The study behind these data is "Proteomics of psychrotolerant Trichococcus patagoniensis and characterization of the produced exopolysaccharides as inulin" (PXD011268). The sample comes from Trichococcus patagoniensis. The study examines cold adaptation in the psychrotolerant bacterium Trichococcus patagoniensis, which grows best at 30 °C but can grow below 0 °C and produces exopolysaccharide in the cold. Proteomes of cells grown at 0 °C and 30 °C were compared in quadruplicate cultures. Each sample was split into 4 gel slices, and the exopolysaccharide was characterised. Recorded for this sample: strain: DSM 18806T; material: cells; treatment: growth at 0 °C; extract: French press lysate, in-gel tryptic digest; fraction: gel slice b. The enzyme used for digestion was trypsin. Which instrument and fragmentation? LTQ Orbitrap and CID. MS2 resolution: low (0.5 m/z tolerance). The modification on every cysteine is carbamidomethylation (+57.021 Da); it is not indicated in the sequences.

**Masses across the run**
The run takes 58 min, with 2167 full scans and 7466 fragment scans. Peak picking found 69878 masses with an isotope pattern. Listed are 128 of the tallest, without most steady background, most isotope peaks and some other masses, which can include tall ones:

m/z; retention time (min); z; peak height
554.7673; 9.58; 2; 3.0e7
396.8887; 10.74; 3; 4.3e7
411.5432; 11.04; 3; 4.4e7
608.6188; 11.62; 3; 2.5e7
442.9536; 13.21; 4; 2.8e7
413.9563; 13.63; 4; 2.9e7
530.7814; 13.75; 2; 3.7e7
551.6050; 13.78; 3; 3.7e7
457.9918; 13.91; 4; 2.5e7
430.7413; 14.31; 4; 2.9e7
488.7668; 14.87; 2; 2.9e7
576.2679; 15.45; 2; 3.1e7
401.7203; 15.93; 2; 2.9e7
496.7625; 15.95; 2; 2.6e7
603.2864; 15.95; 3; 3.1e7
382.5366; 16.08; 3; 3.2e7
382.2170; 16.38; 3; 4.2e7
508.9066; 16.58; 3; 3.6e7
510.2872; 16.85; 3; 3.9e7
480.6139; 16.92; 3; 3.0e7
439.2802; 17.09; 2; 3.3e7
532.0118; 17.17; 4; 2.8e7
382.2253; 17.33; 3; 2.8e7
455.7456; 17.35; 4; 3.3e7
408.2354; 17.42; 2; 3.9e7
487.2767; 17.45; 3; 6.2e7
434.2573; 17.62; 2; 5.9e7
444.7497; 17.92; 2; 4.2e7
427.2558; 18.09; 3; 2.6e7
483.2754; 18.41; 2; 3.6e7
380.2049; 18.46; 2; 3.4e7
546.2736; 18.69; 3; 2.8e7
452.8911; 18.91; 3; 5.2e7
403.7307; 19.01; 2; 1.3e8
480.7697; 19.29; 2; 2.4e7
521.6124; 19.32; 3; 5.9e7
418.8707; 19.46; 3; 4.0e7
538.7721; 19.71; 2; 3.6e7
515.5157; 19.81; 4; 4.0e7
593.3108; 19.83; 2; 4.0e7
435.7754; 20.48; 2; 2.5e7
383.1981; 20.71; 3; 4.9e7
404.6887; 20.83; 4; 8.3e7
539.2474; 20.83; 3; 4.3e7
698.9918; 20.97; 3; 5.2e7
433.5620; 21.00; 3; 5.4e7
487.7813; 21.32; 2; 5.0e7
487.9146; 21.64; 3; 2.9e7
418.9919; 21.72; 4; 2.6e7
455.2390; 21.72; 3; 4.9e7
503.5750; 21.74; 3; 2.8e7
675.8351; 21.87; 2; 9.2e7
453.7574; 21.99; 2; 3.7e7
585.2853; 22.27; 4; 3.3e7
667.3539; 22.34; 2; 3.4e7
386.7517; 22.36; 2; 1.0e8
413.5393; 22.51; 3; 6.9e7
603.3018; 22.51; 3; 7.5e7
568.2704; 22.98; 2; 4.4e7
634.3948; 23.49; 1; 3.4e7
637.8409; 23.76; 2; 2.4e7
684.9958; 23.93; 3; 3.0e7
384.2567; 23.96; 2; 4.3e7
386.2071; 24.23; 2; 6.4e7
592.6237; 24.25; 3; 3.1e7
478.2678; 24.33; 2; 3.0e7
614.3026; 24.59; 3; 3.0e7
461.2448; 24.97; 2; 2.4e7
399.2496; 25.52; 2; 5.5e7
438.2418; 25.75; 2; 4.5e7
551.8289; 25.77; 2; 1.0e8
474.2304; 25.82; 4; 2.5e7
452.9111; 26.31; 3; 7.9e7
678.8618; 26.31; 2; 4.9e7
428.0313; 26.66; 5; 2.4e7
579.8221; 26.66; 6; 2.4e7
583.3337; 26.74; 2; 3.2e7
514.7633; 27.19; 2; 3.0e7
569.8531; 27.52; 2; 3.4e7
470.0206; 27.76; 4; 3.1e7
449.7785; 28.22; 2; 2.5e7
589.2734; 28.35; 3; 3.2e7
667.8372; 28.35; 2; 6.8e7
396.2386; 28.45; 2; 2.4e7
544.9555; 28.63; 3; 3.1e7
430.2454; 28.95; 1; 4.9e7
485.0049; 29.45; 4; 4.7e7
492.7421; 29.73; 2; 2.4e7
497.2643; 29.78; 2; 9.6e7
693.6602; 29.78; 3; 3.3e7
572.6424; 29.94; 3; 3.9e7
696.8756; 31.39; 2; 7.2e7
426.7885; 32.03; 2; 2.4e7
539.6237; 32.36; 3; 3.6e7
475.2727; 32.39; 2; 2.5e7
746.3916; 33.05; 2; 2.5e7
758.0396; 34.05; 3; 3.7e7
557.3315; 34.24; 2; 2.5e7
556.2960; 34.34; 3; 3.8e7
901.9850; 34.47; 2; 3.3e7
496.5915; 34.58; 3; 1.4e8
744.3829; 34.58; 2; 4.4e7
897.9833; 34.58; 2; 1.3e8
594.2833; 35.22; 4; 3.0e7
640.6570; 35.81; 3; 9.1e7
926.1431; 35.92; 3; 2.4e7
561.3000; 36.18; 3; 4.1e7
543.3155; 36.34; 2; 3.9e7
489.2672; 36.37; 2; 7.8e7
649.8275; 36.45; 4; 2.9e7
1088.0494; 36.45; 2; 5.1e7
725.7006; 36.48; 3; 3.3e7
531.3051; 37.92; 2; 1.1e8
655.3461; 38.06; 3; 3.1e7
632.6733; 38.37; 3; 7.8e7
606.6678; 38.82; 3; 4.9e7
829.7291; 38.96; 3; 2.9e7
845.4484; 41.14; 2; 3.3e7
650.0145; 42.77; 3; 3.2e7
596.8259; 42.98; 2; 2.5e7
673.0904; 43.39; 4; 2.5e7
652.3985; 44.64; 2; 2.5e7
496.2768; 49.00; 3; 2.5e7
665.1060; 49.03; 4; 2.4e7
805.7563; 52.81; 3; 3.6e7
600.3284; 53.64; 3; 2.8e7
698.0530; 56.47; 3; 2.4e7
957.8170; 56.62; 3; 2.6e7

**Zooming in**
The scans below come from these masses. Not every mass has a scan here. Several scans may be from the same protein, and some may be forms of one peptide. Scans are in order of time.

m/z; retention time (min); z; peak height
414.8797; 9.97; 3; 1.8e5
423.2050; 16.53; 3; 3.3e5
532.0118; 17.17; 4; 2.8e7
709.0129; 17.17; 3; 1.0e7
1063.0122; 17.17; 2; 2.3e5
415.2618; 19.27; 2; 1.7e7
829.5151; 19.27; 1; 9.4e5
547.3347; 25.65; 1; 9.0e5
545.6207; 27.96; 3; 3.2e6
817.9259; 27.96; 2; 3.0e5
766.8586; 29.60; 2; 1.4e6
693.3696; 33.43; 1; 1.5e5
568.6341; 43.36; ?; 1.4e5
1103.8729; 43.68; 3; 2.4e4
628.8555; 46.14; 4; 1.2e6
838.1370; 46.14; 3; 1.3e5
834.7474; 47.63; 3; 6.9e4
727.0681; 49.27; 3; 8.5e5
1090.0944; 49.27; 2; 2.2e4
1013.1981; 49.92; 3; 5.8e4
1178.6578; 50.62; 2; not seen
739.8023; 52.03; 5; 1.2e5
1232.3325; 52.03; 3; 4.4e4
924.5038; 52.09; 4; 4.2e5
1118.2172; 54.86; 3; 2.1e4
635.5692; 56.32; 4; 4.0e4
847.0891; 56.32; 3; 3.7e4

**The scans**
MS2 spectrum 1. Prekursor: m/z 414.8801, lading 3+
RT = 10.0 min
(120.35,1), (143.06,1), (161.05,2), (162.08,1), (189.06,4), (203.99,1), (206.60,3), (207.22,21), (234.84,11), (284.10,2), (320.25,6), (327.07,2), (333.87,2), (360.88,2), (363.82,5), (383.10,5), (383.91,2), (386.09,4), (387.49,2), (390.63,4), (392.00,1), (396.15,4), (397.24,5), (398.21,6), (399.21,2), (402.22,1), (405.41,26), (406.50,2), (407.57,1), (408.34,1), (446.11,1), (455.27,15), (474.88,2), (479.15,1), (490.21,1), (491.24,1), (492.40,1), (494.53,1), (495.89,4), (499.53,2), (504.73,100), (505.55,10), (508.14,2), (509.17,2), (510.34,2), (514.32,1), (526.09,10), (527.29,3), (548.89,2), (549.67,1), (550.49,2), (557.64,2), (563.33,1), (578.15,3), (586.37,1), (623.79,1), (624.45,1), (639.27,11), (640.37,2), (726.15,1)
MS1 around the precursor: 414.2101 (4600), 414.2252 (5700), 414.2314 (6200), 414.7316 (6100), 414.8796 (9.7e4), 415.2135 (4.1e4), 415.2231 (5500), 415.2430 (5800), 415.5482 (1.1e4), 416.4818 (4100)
Explained peaks:
- y6^2, 390.63
- y7^2, 455.27
- y8^2, 504.73
- b2, 234.84
- y3-NH3, 396.15
- y3^2 or a2, 207.22
Proposed sequence: SFVENRPHEK
Confidence: near certain, 99%
Close rivals: none found
Protein: Glucose-1-phosphate adenylyltransferase (C8U37_105120, A0A2T5IN24)

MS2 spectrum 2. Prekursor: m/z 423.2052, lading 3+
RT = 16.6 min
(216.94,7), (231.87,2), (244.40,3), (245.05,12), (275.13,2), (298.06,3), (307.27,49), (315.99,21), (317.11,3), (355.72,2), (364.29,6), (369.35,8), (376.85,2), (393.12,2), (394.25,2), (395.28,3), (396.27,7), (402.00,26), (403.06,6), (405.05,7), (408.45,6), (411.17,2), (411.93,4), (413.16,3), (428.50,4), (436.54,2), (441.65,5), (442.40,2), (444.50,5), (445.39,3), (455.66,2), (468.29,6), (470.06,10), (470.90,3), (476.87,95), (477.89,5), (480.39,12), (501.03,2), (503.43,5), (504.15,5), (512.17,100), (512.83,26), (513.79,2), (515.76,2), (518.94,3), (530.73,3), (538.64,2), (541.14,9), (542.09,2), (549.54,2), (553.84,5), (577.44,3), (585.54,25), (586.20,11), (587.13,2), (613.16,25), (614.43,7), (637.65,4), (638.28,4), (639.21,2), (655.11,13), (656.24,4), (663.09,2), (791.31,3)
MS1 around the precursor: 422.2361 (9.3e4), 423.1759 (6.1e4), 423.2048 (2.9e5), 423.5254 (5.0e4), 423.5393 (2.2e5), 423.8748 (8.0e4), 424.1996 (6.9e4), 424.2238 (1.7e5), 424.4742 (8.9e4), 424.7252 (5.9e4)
Explained peaks: no ion series assigned
Proposed sequence: no peptide assigned

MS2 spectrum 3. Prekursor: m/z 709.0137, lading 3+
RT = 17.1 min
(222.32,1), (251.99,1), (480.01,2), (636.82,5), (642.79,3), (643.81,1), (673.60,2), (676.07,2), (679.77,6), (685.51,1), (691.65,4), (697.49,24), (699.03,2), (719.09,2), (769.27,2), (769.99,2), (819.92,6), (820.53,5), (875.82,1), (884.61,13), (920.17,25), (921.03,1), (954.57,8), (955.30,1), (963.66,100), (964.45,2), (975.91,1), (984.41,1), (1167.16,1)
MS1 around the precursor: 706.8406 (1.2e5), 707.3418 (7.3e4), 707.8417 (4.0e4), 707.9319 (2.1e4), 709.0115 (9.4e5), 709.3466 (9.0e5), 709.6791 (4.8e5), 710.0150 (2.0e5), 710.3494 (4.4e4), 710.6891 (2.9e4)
Explained peaks:
- y11^2, 719.09
- y12^2, 769.27
- y13^2, 819.92
- y14^2, 884.61
- y15^2, 920.17
- y16^2, 963.66
- y16^3, 642.79
- y16-H2O^2, 954.57
Proposed sequence: AQSAETTSEFDREKLQER
Confidence: near certain, 99%
Close rivals: none found
Protein: Chaperonin GroEL (groEL, A0A2T5I8C0)

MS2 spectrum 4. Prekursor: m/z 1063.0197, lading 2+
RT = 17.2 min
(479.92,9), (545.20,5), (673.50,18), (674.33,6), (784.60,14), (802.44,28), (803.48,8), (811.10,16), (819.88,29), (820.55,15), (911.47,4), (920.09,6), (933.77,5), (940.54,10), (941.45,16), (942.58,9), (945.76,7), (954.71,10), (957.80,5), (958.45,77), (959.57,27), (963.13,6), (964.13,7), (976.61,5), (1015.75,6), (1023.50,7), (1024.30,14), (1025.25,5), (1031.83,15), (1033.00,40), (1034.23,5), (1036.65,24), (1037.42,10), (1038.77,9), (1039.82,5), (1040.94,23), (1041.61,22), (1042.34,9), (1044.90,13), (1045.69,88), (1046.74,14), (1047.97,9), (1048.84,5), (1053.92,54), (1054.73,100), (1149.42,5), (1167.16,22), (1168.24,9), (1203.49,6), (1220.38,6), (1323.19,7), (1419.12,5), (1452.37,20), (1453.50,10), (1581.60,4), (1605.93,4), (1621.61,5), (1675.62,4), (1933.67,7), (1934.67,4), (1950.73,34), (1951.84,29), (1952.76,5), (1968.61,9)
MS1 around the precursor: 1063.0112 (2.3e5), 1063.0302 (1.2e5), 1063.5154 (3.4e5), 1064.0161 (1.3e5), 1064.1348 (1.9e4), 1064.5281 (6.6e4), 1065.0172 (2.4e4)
Explained peaks:
- y4, 545.20
- y5, 673.50
- y6, 802.44
- y7, 958.45
- y9, 1220.38
- y13^2, 819.88
- y15^2, 920.09
- b11, 1167.16
- b13, 1452.37
- b17, 1950.73
- y7-H2O, 940.54
- y7-NH3, 941.45
- y9-NH3, 1203.49
- y13-NH3, 1621.61
- b11-H2O, 1149.42
- b15-H2O, 1675.62
- b17-NH3, 1933.67
- a10, 1024.30
- prec-H2O^2, 1053.92
- prec-NH3^2, 1054.73
- y5 iso1, 674.33
- y6 iso1, 803.48
- y7-NH3 iso1, 942.58
- y7 iso1, 959.57
- b11 iso1, 1168.24
- b13 iso1, 1453.50
- b17-NH3 iso1, 1934.67
- b17 iso1, 1951.84
Proposed sequence: AQSAETTSEFDREKLQER
Confidence: near certain, 99%
Close rivals: none found
Protein: Chaperonin GroEL (groEL, A0A2T5I8C0)

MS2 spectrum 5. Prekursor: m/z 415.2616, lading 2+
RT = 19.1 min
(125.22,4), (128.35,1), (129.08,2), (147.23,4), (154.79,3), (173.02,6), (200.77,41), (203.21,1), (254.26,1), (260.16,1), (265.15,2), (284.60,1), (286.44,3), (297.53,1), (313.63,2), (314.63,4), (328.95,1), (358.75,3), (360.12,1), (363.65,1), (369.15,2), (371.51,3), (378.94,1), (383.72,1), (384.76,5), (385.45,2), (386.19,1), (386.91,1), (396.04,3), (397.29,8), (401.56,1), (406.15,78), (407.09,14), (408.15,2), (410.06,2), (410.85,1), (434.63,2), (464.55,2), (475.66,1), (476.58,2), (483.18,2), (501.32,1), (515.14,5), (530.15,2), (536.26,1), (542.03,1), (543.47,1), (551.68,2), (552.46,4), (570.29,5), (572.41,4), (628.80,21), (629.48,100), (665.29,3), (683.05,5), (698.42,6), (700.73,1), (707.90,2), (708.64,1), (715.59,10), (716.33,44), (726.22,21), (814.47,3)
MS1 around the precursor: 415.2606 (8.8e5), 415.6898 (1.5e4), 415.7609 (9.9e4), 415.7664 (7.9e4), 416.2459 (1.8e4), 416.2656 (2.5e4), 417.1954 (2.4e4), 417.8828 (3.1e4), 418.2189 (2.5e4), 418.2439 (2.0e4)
Explained peaks:
- y1, 147.23
- y6, 572.41
- y7, 629.48
- y8, 716.33
- y8^2, 358.75
- b2, 200.77
- b7, 570.29
- y8-H2O, 698.42
- b5-H2O, 396.04
- b8-H2O, 665.29
- a2, 173.02
- prec-H2O^2, 406.15
Proposed sequence: LSGGVGVIK
Confidence: near certain, 99%
Close rivals: none found
Protein: Chaperonin GroEL (groEL, A0A2T5I8C0)

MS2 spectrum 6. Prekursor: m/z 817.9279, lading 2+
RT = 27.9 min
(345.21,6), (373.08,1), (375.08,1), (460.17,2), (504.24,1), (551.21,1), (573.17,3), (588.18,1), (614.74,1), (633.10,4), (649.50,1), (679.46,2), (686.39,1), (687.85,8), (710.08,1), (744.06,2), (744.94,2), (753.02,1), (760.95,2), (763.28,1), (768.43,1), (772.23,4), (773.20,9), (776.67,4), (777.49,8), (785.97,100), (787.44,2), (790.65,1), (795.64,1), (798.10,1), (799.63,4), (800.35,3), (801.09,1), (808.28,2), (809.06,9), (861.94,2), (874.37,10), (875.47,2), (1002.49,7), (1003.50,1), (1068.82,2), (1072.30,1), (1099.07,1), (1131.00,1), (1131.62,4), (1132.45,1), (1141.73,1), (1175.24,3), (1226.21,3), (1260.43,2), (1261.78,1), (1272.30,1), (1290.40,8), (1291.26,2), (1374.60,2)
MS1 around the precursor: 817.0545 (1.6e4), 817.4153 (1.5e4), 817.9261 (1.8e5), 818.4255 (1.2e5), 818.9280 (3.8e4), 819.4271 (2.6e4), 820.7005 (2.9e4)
Explained peaks:
- y3, 345.21
- y5, 573.17
- y7, 773.20
- y8, 874.37
- y9, 1002.49
- y10, 1131.62
- y12, 1374.60
- y12^2, 687.85
- b5, 633.10
- b10, 1175.24
- b11, 1290.40
- b6-NH3, 744.06
- prec-H2O^2, 809.06
- y8 iso1, 875.47
- y9 iso1, 1003.50
- y10 iso1, 1132.45
- b11 iso1, 1291.26
Proposed sequence: M(ox)LNEEKTSLLDAVR
Confidence: near certain, 99%
Close rivals: none found
Protein: Fe-S cluster assembly protein SufD (C8U37_1127, A0A2T5IIV9)

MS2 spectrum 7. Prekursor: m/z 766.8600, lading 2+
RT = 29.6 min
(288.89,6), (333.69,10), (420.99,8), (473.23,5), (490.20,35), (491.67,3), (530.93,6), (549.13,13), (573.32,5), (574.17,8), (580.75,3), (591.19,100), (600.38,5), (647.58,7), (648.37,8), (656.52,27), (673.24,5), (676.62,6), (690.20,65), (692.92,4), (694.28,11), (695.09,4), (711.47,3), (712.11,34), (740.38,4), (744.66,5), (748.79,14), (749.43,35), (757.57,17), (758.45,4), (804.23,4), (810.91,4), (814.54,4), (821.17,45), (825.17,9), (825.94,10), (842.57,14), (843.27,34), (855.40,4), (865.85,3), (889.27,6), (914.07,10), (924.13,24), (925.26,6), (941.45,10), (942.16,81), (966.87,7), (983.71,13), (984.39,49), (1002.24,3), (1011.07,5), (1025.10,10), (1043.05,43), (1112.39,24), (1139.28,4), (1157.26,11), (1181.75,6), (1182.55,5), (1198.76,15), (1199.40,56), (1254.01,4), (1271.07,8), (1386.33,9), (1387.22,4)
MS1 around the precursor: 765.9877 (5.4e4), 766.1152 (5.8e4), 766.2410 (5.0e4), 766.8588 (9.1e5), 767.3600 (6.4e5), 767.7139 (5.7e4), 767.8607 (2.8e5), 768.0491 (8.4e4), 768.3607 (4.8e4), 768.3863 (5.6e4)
Explained peaks:
- y4, 490.20
- y5, 591.19
- y6, 690.20
- y7, 821.17
- y8, 984.39
- y9, 1112.39
- y10, 1199.40
- y10^2, 600.38
- b4, 420.99
- b5, 549.13
- b6, 712.11
- b7, 843.27
- b8, 942.16
- b10, 1157.26
- b12, 1386.33
- y5-NH3, 574.17
- y6-NH3, 673.24
- y7-NH3, 804.23
- b6-H2O, 694.28
- b7-H2O, 825.17
- b8-H2O, 924.13
- b10-H2O, 1139.28
- prec-H2O^2, 757.57
- b12 iso1, 1387.22
Proposed sequence: GYLSQYMVTNNDK
Confidence: near certain, 99%
Close rivals: none found
Protein: Chaperonin GroEL (groEL, A0A2T5I8C0)

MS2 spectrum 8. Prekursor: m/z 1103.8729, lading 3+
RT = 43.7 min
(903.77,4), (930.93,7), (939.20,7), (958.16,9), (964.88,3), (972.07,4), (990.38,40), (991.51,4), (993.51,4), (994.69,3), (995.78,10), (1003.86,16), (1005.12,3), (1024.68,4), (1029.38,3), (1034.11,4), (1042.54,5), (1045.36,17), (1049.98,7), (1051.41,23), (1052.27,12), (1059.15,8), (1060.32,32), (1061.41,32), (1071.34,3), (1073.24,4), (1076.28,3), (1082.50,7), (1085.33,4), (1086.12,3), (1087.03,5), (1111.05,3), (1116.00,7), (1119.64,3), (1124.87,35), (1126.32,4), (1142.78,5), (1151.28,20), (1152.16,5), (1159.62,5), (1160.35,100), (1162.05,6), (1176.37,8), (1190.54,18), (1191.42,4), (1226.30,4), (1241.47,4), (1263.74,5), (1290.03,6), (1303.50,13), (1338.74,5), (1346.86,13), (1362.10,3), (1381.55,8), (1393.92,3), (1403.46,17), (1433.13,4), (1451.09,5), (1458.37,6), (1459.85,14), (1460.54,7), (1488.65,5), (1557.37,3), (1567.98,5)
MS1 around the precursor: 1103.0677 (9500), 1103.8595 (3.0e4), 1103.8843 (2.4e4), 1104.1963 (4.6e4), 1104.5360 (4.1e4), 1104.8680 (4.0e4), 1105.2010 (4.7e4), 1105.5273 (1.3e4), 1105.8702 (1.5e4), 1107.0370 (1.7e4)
Explained peaks:
- y8, 990.38
- y9, 1061.41
- y10, 1190.54
- y11, 1303.50
- y20^2, 1176.37
- y23^2, 1381.55
- y25^2, 1488.65
- b8, 958.16
- b9, 1059.15
- b17^2, 1003.86
- b18^2, 1060.32
- b19^2, 1124.87
- b20^2, 1160.35
- b23^2, 1346.86
- b24^2, 1403.46
- b25^2, 1459.85
- b18-H2O^2, 1051.41
- b20-H2O^2, 1151.28
- y8 iso1, 991.51
- y10 iso1, 1191.42
Proposed sequence: GYLSQYM(ox)VTNNDKM(ox)EAELEAPYILITDR
Confidence: near certain, 99%
Close rivals: none found
Protein: Chaperonin GroEL (groEL, A0A2T5I8C0)

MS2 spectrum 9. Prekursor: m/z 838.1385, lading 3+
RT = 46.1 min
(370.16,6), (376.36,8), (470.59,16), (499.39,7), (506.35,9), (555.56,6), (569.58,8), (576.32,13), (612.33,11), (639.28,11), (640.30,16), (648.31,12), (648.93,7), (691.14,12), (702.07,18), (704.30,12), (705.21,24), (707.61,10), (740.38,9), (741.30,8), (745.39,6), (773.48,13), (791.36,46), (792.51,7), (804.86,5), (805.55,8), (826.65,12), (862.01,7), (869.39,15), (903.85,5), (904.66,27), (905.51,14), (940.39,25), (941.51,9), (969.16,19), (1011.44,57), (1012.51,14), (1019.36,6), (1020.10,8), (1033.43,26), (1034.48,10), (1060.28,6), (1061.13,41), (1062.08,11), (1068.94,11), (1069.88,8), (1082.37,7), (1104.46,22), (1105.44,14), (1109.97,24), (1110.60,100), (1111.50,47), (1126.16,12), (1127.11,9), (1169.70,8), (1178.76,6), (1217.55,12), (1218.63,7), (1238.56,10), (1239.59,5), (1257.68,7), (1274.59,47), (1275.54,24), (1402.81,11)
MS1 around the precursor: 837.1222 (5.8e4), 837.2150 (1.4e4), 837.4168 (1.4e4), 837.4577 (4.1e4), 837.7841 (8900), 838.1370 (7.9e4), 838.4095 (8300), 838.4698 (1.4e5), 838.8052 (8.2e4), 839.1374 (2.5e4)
Explained peaks:
- y5, 576.32
- y6, 704.30
- y7, 791.36
- y9, 1033.43
- y10, 1104.46
- y11, 1217.55
- y12, 1274.59
- y13, 1402.81
- y13^2, 702.07
- y23^2, 1178.76
- b6, 640.30
- b8, 869.39
- b9, 940.39
- b10, 1011.44
- b10^2, 506.35
- b11, 1110.60
- b12, 1238.56
- b13^2, 648.31
- b14^2, 705.21
- b15^2, 740.38
- b16^2, 804.86
- b19^2, 969.16
- b20^2, 1019.36
- b21^2, 1068.94
- b22^2, 1126.16
- b13-H2O^2, 639.28
- a6, 612.33
- b14^3 or b9^2, 470.59
- y7 iso1, 792.51
- b9 iso1, 941.51
- b10 iso1, 1012.51
- y9 iso1, 1034.48
- y10 iso1, 1105.44
- b11 iso1, 1111.50
- y11 iso1, 1218.63
- b12 iso1, 1239.59
- y12 iso1, 1275.54
Proposed sequence: RGIELATQAAVKGLAEISQTVNSR
Confidence: near certain, 99%
Close rivals: none found
Protein: Chaperonin GroEL (groEL, A0A2T5I8C0)

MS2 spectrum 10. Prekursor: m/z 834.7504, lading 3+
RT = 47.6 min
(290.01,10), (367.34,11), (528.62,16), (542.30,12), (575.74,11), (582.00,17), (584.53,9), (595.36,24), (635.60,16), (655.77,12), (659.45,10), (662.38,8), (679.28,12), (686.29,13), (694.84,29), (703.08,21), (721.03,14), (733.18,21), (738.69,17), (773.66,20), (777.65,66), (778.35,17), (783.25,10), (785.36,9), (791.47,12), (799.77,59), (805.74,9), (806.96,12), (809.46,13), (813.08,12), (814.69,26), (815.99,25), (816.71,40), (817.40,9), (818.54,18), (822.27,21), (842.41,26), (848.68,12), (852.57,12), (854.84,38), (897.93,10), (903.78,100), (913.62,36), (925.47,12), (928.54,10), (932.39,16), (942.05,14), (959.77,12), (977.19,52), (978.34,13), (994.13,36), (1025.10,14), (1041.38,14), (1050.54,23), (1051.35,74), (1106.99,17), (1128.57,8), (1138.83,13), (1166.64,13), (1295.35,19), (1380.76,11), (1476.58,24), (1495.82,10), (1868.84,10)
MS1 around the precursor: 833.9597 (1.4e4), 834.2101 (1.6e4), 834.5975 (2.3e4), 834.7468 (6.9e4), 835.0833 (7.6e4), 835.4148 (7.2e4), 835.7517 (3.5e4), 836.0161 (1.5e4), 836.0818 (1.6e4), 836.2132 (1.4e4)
Explained peaks: no ion series assigned
Proposed sequence: no peptide assigned

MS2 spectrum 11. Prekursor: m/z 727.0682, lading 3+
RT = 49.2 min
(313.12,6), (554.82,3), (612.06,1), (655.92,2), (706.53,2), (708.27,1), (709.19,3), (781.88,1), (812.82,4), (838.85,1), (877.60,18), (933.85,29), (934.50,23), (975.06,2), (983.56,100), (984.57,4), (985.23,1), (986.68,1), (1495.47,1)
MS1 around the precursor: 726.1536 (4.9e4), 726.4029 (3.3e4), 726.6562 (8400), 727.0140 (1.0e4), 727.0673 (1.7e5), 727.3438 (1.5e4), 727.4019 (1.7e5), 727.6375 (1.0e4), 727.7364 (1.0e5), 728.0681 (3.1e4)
Explained peaks:
- y14^2, 812.82
- y15^2, 877.60
- y16^2, 933.85
- y17^2, 983.56
- b3, 313.12
Proposed sequence: NVVIEEPLEALFIQNSHVK
Confidence: very likely, 90%
Close rivals: none found
Protein: Fe-S cluster assembly protein SufD (C8U37_1127, A0A2T5IIV9)

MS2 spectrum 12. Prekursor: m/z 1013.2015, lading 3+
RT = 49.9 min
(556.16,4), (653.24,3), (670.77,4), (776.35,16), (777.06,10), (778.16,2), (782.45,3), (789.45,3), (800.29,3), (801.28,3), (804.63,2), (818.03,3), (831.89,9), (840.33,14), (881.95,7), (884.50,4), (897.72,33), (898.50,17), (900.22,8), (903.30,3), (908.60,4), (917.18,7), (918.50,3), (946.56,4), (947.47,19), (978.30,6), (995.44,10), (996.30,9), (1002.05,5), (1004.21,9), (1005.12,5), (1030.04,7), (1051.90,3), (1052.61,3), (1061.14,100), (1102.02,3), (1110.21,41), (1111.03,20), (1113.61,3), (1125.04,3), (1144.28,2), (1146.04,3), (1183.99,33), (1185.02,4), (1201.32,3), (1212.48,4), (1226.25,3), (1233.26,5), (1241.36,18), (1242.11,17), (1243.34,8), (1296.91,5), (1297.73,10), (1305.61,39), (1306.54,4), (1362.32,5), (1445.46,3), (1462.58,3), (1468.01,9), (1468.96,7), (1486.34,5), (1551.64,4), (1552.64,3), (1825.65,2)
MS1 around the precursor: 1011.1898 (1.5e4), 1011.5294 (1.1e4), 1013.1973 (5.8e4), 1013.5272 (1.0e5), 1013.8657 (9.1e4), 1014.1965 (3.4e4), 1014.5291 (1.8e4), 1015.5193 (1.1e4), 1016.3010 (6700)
Explained peaks: no ion series assigned
Proposed sequence: unknown

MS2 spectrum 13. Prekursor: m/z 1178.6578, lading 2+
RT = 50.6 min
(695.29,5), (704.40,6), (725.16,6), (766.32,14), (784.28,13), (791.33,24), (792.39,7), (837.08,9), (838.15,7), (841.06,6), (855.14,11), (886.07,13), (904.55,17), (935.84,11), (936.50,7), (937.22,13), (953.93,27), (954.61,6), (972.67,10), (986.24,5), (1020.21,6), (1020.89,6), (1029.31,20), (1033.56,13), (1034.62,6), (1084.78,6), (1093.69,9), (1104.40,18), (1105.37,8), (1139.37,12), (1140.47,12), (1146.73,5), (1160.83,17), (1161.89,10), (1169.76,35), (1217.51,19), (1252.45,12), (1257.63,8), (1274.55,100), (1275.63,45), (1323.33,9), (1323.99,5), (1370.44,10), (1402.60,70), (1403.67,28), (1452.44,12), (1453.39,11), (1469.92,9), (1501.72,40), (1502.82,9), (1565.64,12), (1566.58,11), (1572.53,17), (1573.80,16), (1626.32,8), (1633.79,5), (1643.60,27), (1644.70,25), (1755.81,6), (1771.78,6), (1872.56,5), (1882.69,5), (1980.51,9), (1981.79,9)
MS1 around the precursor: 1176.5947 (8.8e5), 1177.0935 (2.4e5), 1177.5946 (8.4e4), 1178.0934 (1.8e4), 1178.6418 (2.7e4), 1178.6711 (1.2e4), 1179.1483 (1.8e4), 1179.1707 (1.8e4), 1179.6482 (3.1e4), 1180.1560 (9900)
Compared with scan 9, the neutral mass is about 156.09 Da lighter. Shared peaks include scan 9's y6, y7, y9, y10, y11, y12 and y13. Shifted by that mass: that scan's b9 to 784.28 (b8 here), b10 to 855.14 (b9 here), b11 to 954.61 (b10 here).
Explained peaks:
- y6, 704.40
- y7, 791.33
- y8, 904.55
- y9, 1033.56
- y10, 1104.40
- y11, 1217.51
- y12, 1274.55
- y13, 1402.60
- y14, 1501.72
- y15, 1572.53
- y16, 1643.60
- y17, 1771.78
- y19^2, 972.67
- y20^2, 1029.31
- y21^2, 1093.69
- b8, 784.28
- b9, 855.14
- b10, 954.61
- b12, 1139.37
- b13, 1252.45
- b15, 1452.44
- b16, 1565.64
- b7-H2O, 695.29
- b8-H2O, 766.32
- b10-H2O, 936.50
- b10-NH3 or y18^2, 937.22
- prec-H2O^2, 1169.76
- y7 iso1, 792.39
- y9 iso1, 1034.62
- y10 iso1, 1105.37
- y12 iso1, 1275.63
- y13 iso1, 1403.67
- b15 iso1, 1453.39
- y14 iso1, 1502.82
- b16 iso1, 1566.58
- y16 iso1, 1644.70
Proposed sequence: GIELATQAAVKGLAEISQTVNSR
Confidence: near certain, 99%
Close rivals: none found
Protein: Chaperonin GroEL (groEL, A0A2T5I8C0)

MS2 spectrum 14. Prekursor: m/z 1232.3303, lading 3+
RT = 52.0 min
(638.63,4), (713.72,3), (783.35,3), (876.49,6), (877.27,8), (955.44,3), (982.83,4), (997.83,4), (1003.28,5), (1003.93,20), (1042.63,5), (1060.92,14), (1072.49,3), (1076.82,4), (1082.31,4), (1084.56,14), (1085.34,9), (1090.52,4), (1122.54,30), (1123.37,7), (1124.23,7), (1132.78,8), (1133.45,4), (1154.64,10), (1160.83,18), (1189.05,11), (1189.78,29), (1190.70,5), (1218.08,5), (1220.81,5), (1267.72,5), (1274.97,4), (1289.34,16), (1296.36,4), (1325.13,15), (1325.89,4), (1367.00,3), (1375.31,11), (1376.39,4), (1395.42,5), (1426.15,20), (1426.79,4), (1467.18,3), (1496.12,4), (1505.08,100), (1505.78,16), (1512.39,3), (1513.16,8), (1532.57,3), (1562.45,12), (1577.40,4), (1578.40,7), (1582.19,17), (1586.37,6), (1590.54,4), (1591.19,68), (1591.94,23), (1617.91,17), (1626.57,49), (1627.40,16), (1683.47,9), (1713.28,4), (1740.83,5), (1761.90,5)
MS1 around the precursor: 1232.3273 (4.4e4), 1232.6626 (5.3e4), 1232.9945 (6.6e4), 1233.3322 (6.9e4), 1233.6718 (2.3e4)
Explained peaks:
- y8, 783.35
- y10, 955.44
- y17^2, 876.49
- y19^2, 982.83
- y21^2, 1082.31
- y22^2, 1132.78
- y23^2, 1189.05
- y25^2, 1289.34
- y26^2, 1325.13
- y27^2, 1375.31
- y28^2, 1426.15
- y30^2, 1505.08
- y30^3, 1003.93
- y31^2, 1562.45
- y32^2, 1591.19
- y32^3, 1060.92
- y34^3, 1122.54
- y35^3, 1160.83
- b16, 1532.57
- a12, 1090.52
- y33^3 or b33^3, 1084.56
- y32-H2O^2 or y32-NH3^2, 1582.19
- y33^2 or b33^2, 1626.57
Proposed sequence: TNDIAGDGTTTATVLTQAIVREGLKNVTAGANPVGIR
Confidence: near certain, 99%
Close rivals: none found
Protein: Chaperonin GroEL (groEL, A0A2T5I8C0)

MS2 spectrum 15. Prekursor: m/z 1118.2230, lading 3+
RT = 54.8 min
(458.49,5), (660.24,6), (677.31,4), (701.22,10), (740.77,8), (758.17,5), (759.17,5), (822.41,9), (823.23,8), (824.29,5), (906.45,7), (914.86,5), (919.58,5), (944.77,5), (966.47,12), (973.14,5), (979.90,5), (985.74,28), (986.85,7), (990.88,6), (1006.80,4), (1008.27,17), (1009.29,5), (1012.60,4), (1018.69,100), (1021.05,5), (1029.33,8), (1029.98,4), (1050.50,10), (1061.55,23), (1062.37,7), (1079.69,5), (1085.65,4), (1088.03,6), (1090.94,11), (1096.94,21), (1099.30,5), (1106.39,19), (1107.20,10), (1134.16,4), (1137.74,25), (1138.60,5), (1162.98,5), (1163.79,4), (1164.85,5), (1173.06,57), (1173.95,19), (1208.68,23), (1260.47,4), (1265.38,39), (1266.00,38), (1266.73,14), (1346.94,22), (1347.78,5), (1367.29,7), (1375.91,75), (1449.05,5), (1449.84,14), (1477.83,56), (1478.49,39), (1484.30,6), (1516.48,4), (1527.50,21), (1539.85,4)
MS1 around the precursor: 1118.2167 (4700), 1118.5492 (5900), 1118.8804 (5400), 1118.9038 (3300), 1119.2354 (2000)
Explained peaks:
- y6, 701.22
- y8^2, 458.49
- y10, 1085.65
- y15^2, 822.41
- y18^2, 1029.33
- y20^2, 1137.74
- y21^2, 1173.06
- y22^2, 1208.68
- y23^2, 1265.38
- y24^2, 1346.94
- y25^2, 1375.91
- y26^3, 966.47
- y27^2, 1477.83
- y27^3, 985.74
- y28^2, 1527.50
- y28^3, 1018.69
- b7, 660.24
- b10, 1008.27
- b22^2, 1162.98
- b11-H2O or y29^3, 1061.55
- b10 iso1, 1009.29
Proposed sequence: GLEVGM(ox)GYNAATDEWVNMIEAGIVDPTKVTR
Confidence: very likely, 90%
Close rivals: none found
Protein: Chaperonin GroEL (groEL, A0A2T5I8C0)

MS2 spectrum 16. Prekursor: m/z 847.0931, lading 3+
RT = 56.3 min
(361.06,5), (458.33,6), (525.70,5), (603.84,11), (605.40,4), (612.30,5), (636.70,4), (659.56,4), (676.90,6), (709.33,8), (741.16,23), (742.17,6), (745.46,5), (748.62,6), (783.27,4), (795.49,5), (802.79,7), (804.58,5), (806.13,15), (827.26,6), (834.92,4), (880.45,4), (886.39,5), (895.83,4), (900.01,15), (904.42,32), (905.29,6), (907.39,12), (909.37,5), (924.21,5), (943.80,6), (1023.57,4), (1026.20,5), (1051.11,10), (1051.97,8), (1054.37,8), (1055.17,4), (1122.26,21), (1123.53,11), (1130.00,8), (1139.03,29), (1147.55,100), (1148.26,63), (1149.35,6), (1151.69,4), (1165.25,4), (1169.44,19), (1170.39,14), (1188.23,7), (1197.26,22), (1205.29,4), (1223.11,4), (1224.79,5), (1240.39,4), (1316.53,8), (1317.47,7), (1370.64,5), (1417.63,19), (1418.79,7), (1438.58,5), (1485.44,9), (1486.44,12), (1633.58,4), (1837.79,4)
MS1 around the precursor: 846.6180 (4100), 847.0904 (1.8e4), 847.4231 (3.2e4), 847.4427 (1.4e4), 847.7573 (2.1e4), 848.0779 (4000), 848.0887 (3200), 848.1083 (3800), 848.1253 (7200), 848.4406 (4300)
Explained peaks:
- y3, 361.06
- y7, 806.13
- y8, 907.39
- y9, 1054.37
- y10, 1169.44
- y11, 1316.53
- y12, 1417.63
- y12^2, 709.33
- y15^2, 900.01
- b7, 741.16
- b8, 904.42
- b9, 1051.11
- b10, 1122.26
- b11^2, 612.30
- b12, 1370.64
- b13, 1485.44
- b16^2, 895.83
- b20^2, 1147.55
- b21^2, 1197.26
- b20-NH3^2 or b20-H2O^2, 1139.03
- b7 iso1, 742.17
- b8 iso1, 905.29
- b9 iso1, 1051.97
- y10 iso1, 1170.39
- y11 iso1, 1317.47
- y12 iso1, 1418.79
Proposed sequence: RAETPADYFATFDFTGLFKDVK
Confidence: near certain, 99%
Close rivals: none found
Protein: Diaminopimelate decarboxylase (C8U37_108119, A0A2T5IL51)

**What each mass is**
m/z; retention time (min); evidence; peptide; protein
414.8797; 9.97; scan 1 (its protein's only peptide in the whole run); SFVENRPHEK; Glucose-1-phosphate adenylyltransferase (A0A2T5IN24) (rests on one peptide)
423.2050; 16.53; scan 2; not assigned; -
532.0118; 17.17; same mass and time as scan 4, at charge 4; AQSAETTSEFDREKLQER; groEL
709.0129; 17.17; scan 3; AQSAETTSEFDREKLQER; groEL
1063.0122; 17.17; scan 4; AQSAETTSEFDREKLQER; groEL
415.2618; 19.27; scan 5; LSGGVGVIK; groEL
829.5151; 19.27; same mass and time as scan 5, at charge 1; LSGGVGVIK; groEL
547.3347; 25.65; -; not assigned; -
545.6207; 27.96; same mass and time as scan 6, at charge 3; M(ox)LNEEKTSLLDAVR; Fe-S cluster assembly protein SufD (A0A2T5IIV9)
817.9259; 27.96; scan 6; M(ox)LNEEKTSLLDAVR; Fe-S cluster assembly protein SufD (A0A2T5IIV9)
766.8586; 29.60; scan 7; GYLSQYMVTNNDK; groEL
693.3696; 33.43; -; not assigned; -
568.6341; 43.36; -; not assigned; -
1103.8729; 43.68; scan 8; GYLSQYM(ox)VTNNDKM(ox)EAELEAPYILITDR; groEL
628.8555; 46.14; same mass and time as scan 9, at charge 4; RGIELATQAAVKGLAEISQTVNSR; groEL
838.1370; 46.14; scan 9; RGIELATQAAVKGLAEISQTVNSR; groEL
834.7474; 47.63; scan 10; not assigned; -
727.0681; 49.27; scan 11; NVVIEEPLEALFIQNSHVK; Fe-S cluster assembly protein SufD (A0A2T5IIV9)
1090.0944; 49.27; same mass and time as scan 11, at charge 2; NVVIEEPLEALFIQNSHVK; Fe-S cluster assembly protein SufD (A0A2T5IIV9)
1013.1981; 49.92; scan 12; not assigned; -
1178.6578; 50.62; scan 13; GIELATQAAVKGLAEISQTVNSR; groEL
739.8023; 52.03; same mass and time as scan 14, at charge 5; TNDIAGDGTTTATVLTQAIVREGLKNVTAGANPVGIR; groEL
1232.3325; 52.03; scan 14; TNDIAGDGTTTATVLTQAIVREGLKNVTAGANPVGIR; groEL
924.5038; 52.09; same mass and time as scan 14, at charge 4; TNDIAGDGTTTATVLTQAIVREGLKNVTAGANPVGIR; groEL
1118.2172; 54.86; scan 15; GLEVGM(ox)GYNAATDEWVNMIEAGIVDPTKVTR; groEL
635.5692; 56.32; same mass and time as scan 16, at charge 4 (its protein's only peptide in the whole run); RAETPADYFATFDFTGLFKDVK; Diaminopimelate decarboxylase (A0A2T5IL51) (rests on one peptide)
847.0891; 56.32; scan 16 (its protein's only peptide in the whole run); RAETPADYFATFDFTGLFKDVK; Diaminopimelate decarboxylase (A0A2T5IL51) (rests on one peptide)

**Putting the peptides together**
- Scans 3, 4, 5, 7, 8, 9, 13, 14 and 15: 8 peptides of Chaperonin GroEL (groEL, A0A2T5I8C0). These scans cover residues 80-140, 196-223, 349-366, 370-378 and 468-498 of its 537 residues.
- Scans 6 and 11: 2 peptides of Fe-S cluster assembly protein SufD (C8U37_1127, A0A2T5IIV9). These scans cover residues 1-14 and 157-175 of its 430 residues.